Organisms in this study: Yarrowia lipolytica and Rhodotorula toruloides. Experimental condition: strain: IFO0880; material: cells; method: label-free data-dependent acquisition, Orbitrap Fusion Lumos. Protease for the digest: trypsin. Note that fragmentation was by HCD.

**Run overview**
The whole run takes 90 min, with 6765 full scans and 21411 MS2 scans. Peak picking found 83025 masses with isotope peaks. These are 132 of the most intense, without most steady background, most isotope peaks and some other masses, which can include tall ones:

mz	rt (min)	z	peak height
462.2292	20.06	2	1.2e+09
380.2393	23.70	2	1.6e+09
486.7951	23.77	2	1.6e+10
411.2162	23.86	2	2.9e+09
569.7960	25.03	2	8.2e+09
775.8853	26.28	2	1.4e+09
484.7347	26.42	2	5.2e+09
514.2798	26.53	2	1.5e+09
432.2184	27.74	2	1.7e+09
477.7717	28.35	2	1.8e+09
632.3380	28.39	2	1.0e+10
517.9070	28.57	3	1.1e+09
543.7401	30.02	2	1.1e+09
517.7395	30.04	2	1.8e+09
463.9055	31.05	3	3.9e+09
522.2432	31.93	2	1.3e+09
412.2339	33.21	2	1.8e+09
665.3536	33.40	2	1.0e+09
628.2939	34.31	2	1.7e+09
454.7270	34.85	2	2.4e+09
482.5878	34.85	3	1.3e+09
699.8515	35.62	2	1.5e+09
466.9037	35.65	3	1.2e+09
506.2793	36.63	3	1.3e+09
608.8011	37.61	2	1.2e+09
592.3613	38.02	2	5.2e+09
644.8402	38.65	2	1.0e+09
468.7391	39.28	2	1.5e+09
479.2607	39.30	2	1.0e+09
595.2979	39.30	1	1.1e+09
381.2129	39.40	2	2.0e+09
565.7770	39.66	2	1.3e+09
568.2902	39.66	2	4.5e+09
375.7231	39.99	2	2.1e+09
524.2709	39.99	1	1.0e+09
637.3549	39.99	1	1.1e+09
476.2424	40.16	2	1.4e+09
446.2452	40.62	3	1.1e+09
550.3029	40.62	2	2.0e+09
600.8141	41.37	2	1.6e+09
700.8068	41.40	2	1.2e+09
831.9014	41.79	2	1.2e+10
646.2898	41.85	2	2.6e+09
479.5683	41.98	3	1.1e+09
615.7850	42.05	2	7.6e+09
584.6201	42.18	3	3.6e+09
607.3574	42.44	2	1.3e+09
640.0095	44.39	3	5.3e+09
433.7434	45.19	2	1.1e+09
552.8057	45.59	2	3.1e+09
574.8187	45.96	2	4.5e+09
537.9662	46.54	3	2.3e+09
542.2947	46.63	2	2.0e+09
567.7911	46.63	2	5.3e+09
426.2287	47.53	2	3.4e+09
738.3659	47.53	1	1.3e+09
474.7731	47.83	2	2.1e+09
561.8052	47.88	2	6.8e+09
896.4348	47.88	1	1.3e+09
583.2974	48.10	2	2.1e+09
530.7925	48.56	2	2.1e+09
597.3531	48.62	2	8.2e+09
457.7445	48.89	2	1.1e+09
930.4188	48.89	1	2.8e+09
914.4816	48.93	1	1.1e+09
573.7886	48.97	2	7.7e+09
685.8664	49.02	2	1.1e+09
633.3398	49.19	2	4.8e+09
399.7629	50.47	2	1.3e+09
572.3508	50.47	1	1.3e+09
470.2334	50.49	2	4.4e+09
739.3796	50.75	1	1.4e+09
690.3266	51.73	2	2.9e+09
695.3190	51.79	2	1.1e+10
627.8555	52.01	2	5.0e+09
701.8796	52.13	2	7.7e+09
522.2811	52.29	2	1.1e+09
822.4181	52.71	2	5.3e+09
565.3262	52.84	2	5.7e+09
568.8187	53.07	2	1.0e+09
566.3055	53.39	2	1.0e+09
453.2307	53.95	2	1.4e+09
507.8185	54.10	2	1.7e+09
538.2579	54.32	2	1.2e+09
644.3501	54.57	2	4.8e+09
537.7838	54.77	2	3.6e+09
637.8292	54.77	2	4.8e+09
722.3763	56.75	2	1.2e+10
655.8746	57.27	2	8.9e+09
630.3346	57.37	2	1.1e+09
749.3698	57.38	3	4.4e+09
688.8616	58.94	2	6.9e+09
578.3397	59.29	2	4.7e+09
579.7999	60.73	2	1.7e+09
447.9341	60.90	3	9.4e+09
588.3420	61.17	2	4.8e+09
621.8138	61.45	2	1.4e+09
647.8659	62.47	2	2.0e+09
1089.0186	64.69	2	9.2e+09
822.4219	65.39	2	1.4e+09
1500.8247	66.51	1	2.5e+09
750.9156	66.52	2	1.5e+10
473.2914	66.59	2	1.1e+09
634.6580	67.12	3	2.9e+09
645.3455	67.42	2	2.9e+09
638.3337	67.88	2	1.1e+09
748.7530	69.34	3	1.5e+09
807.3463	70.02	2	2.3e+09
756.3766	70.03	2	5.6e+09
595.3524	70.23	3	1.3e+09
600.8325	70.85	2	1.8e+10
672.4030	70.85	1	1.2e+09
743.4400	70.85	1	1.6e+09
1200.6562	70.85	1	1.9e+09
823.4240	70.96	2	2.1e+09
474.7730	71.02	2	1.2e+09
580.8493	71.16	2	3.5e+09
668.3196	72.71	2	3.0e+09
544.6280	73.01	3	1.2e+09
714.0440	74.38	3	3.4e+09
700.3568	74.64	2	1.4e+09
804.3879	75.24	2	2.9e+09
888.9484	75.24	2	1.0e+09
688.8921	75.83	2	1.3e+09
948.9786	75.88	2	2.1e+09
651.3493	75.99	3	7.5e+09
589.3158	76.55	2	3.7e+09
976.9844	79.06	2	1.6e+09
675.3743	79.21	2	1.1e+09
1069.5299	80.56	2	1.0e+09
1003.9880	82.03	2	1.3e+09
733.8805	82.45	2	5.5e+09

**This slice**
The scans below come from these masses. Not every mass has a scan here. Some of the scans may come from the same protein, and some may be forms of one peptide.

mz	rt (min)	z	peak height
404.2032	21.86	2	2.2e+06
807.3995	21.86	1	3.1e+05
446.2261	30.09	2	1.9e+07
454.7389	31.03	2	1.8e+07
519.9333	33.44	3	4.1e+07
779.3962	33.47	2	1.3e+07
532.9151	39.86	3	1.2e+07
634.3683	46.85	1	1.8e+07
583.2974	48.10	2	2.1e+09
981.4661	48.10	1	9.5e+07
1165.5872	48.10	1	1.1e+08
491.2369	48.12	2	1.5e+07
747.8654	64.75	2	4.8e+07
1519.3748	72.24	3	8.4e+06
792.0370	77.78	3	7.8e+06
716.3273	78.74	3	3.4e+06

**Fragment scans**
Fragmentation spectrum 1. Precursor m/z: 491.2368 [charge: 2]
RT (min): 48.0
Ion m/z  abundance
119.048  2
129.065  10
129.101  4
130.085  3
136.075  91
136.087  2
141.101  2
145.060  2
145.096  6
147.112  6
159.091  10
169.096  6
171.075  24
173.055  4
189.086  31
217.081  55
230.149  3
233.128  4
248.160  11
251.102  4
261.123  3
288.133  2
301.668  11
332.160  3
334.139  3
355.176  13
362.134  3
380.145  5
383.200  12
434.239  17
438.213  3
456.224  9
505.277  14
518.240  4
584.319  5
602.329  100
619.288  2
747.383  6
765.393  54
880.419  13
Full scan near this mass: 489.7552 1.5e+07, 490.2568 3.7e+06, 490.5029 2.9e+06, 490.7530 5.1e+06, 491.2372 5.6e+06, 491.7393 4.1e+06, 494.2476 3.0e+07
Assigned peaks: 147.112 y1 | 248.160 y2 | 434.239 y3 | 505.277 y4 | 602.329 y5 | 301.668 y5(2+) | 765.393 y6 | 383.200 y6(2+) | 880.419 y7 | 217.081 b2 | 380.145 b3 | 129.101 y1-H2O | 130.085 y1-NH3 | 230.149 y2-H2O | 584.319 y5-H2O | 747.383 y6-H2O | 362.134 b3-H2O | 189.086 a2 | 141.101 internal-PA-CO | 169.096 internal-PA | 233.128 internal-YP-CO | 261.123 internal-YP | 288.133 internal-WT | 332.160 internal-YPA | 355.176 internal-PAW | 456.224 internal-PAWT | 518.240 internal-YPAW | 136.075 Y immonium | 159.091 W immonium
Peptide: TDYPAWTK
Estimated confidence: 0.99
Other contenders: n/a
From: Glucose-6-phosphate isomerase (AAT19DRAFT_9589, A0A2T0A2N0)

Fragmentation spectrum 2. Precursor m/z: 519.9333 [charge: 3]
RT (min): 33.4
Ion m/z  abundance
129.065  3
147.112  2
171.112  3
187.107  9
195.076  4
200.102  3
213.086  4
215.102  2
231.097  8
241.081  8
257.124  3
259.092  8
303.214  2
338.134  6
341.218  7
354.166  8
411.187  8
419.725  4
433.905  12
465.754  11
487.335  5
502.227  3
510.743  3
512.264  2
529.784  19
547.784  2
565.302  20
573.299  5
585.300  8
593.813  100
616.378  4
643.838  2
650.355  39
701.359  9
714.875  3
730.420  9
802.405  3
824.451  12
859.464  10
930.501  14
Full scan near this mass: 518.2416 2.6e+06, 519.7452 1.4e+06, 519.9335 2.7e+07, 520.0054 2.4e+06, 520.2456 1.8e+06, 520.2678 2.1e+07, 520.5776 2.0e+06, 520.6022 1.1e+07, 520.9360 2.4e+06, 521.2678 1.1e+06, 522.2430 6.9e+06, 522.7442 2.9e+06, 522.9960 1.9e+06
Assigned peaks: 147.112 y1 | 303.214 y2 | 487.335 y4 | 616.378 y5 | 730.420 y6 | 859.464 y7 | 930.501 y8 | 465.754 y8(2+) | 529.784 y9(2+) | 565.302 y10(2+) | 593.813 y11(2+) | 650.355 y12(2+) | 433.905 y12(3+) | 714.875 y13(2+) | 259.092 b2 | 585.300 y11-NH3(2+) | 241.081 b2-H2O | 354.166 b3-H2O | 411.187 b4-H2O | 231.097 a2 | 129.065 internal-GA | 171.112 internal-LG | 200.102 internal-AQ | 257.124 internal-GAQ
Peptide: EELGAQAENEALRK
Estimated confidence: 0.99
Other contenders: n/a
From: Glucose-6-phosphate isomerase (AAT19DRAFT_9589, A0A2T0A2N0)

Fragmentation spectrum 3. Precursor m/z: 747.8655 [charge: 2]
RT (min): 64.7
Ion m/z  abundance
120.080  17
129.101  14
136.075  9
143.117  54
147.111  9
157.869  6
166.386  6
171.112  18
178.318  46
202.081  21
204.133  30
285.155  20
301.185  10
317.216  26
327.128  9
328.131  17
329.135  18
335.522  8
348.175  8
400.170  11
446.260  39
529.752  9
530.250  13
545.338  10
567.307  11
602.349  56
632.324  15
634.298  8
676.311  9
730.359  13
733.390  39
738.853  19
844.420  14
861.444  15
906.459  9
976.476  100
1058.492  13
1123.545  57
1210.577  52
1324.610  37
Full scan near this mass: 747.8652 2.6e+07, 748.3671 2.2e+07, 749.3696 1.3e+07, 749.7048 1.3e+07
Assigned peaks: 147.111 y1 | 204.133 y2 | 317.216 y3 | 446.260 y4 | 545.338 y5 | 602.349 y6 | 733.390 y7 | 861.444 y8 | 976.476 y9 | 1123.545 y10 | 1210.577 y11 | 1324.610 y12 | 171.112 b2 | 285.155 b3 | 129.101 y1-H2O | 844.420 y8-NH3 | 143.117 a2 | 738.853 prec-H2O(2+) | 202.081 internal-NS | 120.080 F immonium
Peptide: GINSFDQMGVELGK
Estimated confidence: 0.99
Other contenders: n/a
From: Glucose-6-phosphate isomerase (AAT19DRAFT_9589, A0A2T0A2N0)

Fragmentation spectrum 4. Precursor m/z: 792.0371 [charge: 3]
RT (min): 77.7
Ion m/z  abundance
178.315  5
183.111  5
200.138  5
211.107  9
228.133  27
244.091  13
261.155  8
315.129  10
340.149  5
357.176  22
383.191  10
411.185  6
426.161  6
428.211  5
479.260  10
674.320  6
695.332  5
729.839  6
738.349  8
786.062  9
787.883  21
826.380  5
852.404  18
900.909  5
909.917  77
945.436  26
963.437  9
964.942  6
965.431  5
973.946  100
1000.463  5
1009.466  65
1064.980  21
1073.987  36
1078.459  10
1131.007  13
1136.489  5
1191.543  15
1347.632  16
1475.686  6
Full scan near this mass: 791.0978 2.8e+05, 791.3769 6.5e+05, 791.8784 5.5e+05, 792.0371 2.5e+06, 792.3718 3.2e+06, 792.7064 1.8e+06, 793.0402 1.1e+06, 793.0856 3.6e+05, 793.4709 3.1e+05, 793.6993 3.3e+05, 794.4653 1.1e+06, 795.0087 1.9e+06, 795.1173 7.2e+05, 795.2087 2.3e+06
Assigned peaks: 261.155 y2 | 479.260 y4 | 695.332 y6 | 826.380 y7 | 963.437 y8 | 1078.459 y9 | 1191.543 y10 | 1347.632 y12 | 674.320 y12(2+) | 1475.686 y13 | 738.349 y13(2+) | 787.883 y14(2+) | 852.404 y15(2+) | 909.917 y16(2+) | 945.436 y17(2+) | 973.946 y18(2+) | 1009.466 y19(2+) | 1073.987 y20(2+) | 1131.007 y21(2+) | 228.133 b2 | 357.176 b3 | 428.211 b4 | 729.839 y13-NH3(2+) | 900.909 y16-H2O(2+) | 964.942 y18-H2O(2+) | 965.431 y18-NH3(2+) | 1000.463 y19-H2O(2+) | 1064.980 y20-H2O(2+) | 211.107 b2-NH3 | 340.149 b3-NH3 | 411.185 b4-NH3 | 200.138 a2 | 244.091 internal-NE | 315.129 internal-NEA
Peptide: INEAGADEVQGVLDHMTDFANK
Estimated confidence: 0.99
Other contenders: n/a
From: Glucose-6-phosphate isomerase (AAT19DRAFT_9589, A0A2T0A2N0)

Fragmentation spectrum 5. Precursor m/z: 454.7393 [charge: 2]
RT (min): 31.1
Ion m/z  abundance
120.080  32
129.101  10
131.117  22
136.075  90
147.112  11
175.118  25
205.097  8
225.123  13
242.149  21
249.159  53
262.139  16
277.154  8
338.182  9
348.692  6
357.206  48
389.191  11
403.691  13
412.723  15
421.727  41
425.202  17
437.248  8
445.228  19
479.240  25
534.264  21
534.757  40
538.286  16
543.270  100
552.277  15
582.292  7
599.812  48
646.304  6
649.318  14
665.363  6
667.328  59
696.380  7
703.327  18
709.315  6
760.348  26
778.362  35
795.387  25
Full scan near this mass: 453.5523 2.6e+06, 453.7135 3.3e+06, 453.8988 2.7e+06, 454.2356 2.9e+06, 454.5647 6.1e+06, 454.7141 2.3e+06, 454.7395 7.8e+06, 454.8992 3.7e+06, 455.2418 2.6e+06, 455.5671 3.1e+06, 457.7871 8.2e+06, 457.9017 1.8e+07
Assigned peaks: 147.112 y1 | 262.139 y2 | 425.202 y3 | 538.286 y4 | 667.328 y5 | 795.387 y6 | 242.149 b2 | 129.101 y1-H2O | 649.318 y5-H2O | 778.362 y6-NH3 | 389.191 y6-H2O(2+) | 225.123 b2-NH3 | 136.075 Y immonium
Peptide: LQELYDK
Estimated confidence: 0.99
Other contenders: n/a
From: Glucose-6-phosphate isomerase (AAT19DRAFT_9589, A0A2T0A2N0)

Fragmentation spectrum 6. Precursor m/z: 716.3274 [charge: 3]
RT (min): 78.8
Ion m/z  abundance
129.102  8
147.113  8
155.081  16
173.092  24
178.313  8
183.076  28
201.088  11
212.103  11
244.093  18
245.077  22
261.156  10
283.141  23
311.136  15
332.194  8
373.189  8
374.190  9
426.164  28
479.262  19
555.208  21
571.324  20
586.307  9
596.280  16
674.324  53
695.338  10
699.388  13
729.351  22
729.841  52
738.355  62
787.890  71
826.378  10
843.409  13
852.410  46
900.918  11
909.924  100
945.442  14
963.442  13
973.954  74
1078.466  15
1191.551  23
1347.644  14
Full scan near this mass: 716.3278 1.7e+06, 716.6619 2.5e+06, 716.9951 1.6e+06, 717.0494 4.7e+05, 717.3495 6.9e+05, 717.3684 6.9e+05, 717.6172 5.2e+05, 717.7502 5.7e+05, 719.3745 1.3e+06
Compared with scan 4, the neutral mass is about 227.13 Da lighter. The peaks in common include that scan's y12, y12(2+), y13(2+), y14(2+), y15(2+), y16(2+), y17(2+) and y18(2+). Moved by the same mass: scan 4's b4 to 201.088 (b2 here).
Assigned peaks: 147.113 y1 | 261.156 y2 | 332.194 y3 | 479.262 y4 | 695.338 y6 | 826.378 y7 | 963.442 y8 | 1078.466 y9 | 1191.551 y10 | 596.280 y10(2+) | 1347.644 y12 | 674.324 y12(2+) | 738.355 y13(2+) | 787.890 y14(2+) | 852.410 y15(2+) | 909.924 y16(2+) | 945.442 y17(2+) | 973.954 y18(2+) | 201.088 b2 | 129.102 y1-H2O | 729.351 y13-H2O(2+) | 729.841 y13-NH3(2+) | 843.409 y15-H2O(2+) | 900.918 y16-H2O(2+) | 183.076 b2-H2O | 311.136 b4-H2O | 426.164 b5-H2O | 555.208 b6-H2O | 173.092 a2 | 244.093 internal-GAD | 245.077 internal-DE
Peptide: EAGADEVQGVLDHMTDFANK
Estimated confidence: 0.99
Other contenders: n/a
From: Glucose-6-phosphate isomerase (AAT19DRAFT_9589, A0A2T0A2N0)

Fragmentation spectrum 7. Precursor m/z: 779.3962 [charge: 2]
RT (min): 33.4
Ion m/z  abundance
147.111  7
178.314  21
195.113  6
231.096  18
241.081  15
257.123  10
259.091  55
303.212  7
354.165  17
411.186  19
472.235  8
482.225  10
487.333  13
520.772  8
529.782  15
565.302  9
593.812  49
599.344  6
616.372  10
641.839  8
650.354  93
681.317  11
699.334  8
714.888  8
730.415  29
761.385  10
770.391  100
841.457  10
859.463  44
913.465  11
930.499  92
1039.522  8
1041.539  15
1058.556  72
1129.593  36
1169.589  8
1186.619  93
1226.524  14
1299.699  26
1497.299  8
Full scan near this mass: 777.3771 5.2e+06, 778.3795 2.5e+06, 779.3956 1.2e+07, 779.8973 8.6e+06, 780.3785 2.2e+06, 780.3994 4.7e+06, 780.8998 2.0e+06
The same neutral mass as scan 2, in a different charge state and at about the same time. The peaks in common include scan 2's y5, y6, y7, y8, y9(2+), y10(2+), y11(2+) and y12(2+).
Assigned peaks: 147.111 y1 | 303.212 y2 | 487.333 y4 | 616.372 y5 | 730.415 y6 | 859.463 y7 | 930.499 y8 | 1058.556 y9 | 529.782 y9(2+) | 1129.593 y10 | 565.302 y10(2+) | 1186.619 y11 | 593.812 y11(2+) | 1299.699 y12 | 650.354 y12(2+) | 259.091 b2 | 699.334 b7 | 599.344 y5-NH3 | 841.457 y7-H2O | 913.465 y8-NH3 | 1041.539 y9-NH3 | 520.772 y9-H2O(2+) | 1169.589 y11-NH3 | 641.839 y12-NH3(2+) | 241.081 b2-H2O | 354.165 b3-H2O | 411.186 b4-H2O | 482.225 b5-H2O | 681.317 b7-H2O | 231.096 a2 | 770.391 prec-H2O(2+) | 257.123 internal-GAQ
Peptide: EELGAQAENEALRK
Estimated confidence: 0.99
Other contenders: n/a
From: Glucose-6-phosphate isomerase (AAT19DRAFT_9589, A0A2T0A2N0)

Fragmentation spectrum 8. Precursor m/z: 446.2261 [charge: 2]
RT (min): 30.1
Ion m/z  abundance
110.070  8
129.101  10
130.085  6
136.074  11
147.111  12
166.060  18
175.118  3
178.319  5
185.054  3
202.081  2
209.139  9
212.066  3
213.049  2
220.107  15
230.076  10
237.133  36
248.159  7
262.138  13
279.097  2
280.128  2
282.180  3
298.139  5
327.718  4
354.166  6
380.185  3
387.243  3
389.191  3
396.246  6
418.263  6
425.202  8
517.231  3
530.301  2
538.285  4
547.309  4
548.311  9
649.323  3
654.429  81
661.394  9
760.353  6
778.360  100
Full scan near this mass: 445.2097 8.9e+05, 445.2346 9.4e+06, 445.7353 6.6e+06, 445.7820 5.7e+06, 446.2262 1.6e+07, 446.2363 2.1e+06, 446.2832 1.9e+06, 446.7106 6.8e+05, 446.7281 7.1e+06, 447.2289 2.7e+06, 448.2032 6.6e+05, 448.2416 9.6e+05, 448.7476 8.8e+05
Compared with scan 5, this peptide measures about 17.03 Da lighter. Recurring here: that scan's y1, y2, y3 and y4. Shifted by that mass: scan 5's y6 to 778.360.
Assigned peaks: 147.111 y1 | 262.138 y2 | 425.202 y3 | 538.285 y4 | 778.360 y6 | 354.166 b3 | 129.101 y1-H2O | 130.085 y1-NH3 | 649.323 y5-H2O | 760.353 y6-H2O | 517.231 internal-Q(-nh3)ELY | 136.074 Y immonium
Peptide: LQ(-nh3)ELYDK
Estimated confidence: 0.75
Other contenders: n/a
From: Glucose-6-phosphate isomerase (AAT19DRAFT_9589, A0A2T0A2N0), if the peptide is right

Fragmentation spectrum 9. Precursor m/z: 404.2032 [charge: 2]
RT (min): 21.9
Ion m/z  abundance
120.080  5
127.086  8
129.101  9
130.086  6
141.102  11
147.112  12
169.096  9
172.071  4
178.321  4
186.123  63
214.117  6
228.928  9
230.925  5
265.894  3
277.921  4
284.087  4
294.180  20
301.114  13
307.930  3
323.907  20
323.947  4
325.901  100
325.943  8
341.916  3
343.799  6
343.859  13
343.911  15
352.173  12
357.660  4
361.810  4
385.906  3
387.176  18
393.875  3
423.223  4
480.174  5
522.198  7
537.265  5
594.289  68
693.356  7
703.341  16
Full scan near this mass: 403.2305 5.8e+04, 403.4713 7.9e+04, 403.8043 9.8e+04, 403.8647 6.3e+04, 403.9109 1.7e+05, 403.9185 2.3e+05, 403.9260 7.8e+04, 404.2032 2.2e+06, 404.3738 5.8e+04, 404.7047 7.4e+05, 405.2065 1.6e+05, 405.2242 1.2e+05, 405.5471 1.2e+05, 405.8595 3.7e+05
Assigned peaks: 147.112 y1 | 294.180 y2 | 423.223 y3 | 537.265 y4 | 594.289 y5 | 693.356 y6 | 214.117 b2 | 129.101 y1-H2O | 130.086 y1-NH3 | 186.123 a2 | 301.114 internal-GNE | 120.080 F immonium
Peptide: NVGNEFK
Estimated confidence: 0.99
Other contenders: n/a
From: Glucose-6-phosphate isomerase (AAT19DRAFT_9589, A0A2T0A2N0)

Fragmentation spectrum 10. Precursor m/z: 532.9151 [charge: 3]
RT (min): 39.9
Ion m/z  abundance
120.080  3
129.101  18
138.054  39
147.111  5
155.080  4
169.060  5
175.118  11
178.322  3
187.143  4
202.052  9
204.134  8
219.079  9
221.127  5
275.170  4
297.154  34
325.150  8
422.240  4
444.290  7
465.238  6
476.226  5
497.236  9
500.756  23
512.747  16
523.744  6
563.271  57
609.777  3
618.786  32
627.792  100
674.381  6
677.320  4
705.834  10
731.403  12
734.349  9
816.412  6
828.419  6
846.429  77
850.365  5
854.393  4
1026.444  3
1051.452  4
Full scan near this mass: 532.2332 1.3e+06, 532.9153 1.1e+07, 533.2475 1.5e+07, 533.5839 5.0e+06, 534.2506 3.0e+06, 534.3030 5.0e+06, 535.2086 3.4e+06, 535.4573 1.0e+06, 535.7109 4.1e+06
Assigned peaks: 147.111 y1 | 204.134 y2 | 275.170 y3 | 422.240 y4 | 512.747 y9(2+) | 563.271 y10(2+) | 627.792 y11(2+) | 677.320 y12(2+) | 705.834 y13(2+) | 734.349 y14(2+) | 129.101 y1-H2O | 618.786 y11-H2O(2+) | 169.060 b2-H2O | 325.150 b4-H2O | 1026.444 b10-H2O | 120.080 F immonium
Peptide: EGGVETARDEMFAGK
Estimated confidence: 0.99
Other contenders: n/a
From: Glucose-6-phosphate isomerase (AAT19DRAFT_9589, A0A2T0A2N0)

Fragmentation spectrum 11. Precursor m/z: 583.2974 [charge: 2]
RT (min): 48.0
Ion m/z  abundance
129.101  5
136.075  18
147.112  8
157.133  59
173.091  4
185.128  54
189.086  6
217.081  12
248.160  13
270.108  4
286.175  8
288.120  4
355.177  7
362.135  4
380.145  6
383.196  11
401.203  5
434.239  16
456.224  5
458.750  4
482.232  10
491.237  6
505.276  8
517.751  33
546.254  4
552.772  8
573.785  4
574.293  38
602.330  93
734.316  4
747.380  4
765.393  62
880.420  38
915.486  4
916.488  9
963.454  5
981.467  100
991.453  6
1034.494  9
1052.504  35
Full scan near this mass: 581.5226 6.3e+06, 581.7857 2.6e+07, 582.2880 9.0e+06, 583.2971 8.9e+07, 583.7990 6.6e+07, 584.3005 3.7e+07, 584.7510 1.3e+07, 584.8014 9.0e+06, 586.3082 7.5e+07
Relative to scan 1, the neutral mass is about 184.12 Da heavier. The two peak together, so the shorter may have broken off the longer in the ion source. The peaks in common include that scan's y1, y2, y3, y4, y5, y6, y6(2+) and y7. Moved by the same mass: that scan's b2 to 401.203 (b4 here).
Assigned peaks: 147.112 y1 | 248.160 y2 | 434.239 y3 | 505.276 y4 | 602.330 y5 | 765.393 y6 | 383.196 y6(2+) | 880.420 y7 | 981.467 y8 | 491.237 y8(2+) | 1052.504 y9 | 185.128 b2 | 286.175 b3 | 401.203 b4 | 129.101 y1-H2O | 747.380 y6-H2O | 963.454 y8-H2O | 482.232 y8-H2O(2+) | 1034.494 y9-H2O | 517.751 y9-H2O(2+) | 546.254 b5-H2O | 157.133 a2 | 574.293 prec-H2O(2+) | 173.091 internal-AT | 189.086 internal-TD-CO | 217.081 internal-TD | 270.108 internal-ATD-H2O | 288.120 internal-ATD | 355.177 internal-PAW | 362.135 internal-TDY-H2O | 380.145 internal-TDY | 456.224 internal-PAWT | 136.075 Y immonium
Peptide: LATDYPAWTK
Estimated confidence: 0.99
Other contenders: n/a
From: Glucose-6-phosphate isomerase (AAT19DRAFT_9589, A0A2T0A2N0)

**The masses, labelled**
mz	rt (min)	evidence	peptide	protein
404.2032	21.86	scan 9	NVGNEFK	Glucose-6-phosphate isomerase (A0A2T0A2N0)
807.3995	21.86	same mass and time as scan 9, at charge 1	NVGNEFK	Glucose-6-phosphate isomerase (A0A2T0A2N0)
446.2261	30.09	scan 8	LQ(-nh3)ELYDK (uncertain)	Glucose-6-phosphate isomerase (A0A2T0A2N0), if the peptide is right
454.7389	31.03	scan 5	LQELYDK	Glucose-6-phosphate isomerase (A0A2T0A2N0)
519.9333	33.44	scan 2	EELGAQAENEALRK	Glucose-6-phosphate isomerase (A0A2T0A2N0)
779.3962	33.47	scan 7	EELGAQAENEALRK	Glucose-6-phosphate isomerase (A0A2T0A2N0)
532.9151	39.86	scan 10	EGGVETARDEMFAGK	Glucose-6-phosphate isomerase (A0A2T0A2N0)
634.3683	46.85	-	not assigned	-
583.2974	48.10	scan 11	LATDYPAWTK	Glucose-6-phosphate isomerase (A0A2T0A2N0)
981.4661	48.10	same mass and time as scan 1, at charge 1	TDYPAWTK	Glucose-6-phosphate isomerase (A0A2T0A2N0)
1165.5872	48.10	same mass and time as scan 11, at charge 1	LATDYPAWTK	Glucose-6-phosphate isomerase (A0A2T0A2N0)
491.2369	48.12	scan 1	TDYPAWTK	Glucose-6-phosphate isomerase (A0A2T0A2N0)
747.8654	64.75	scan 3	GINSFDQMGVELGK	Glucose-6-phosphate isomerase (A0A2T0A2N0)
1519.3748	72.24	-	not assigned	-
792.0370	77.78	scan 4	INEAGADEVQGVLDHMTDFANK	Glucose-6-phosphate isomerase (A0A2T0A2N0)
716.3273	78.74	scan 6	EAGADEVQGVLDHMTDFANK	Glucose-6-phosphate isomerase (A0A2T0A2N0)

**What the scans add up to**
- Scans 1, 2, 3, 4, 5, 6, 7, 9, 10 and 11: 9 peptides of Glucose-6-phosphate isomerase (AAT19DRAFT_9589, A0A2T0A2N0). These scans cover residues 5-21, 78-92, 109-137, 449-462 and 504-517 of its 551 residues. Scan 8 may belong here too.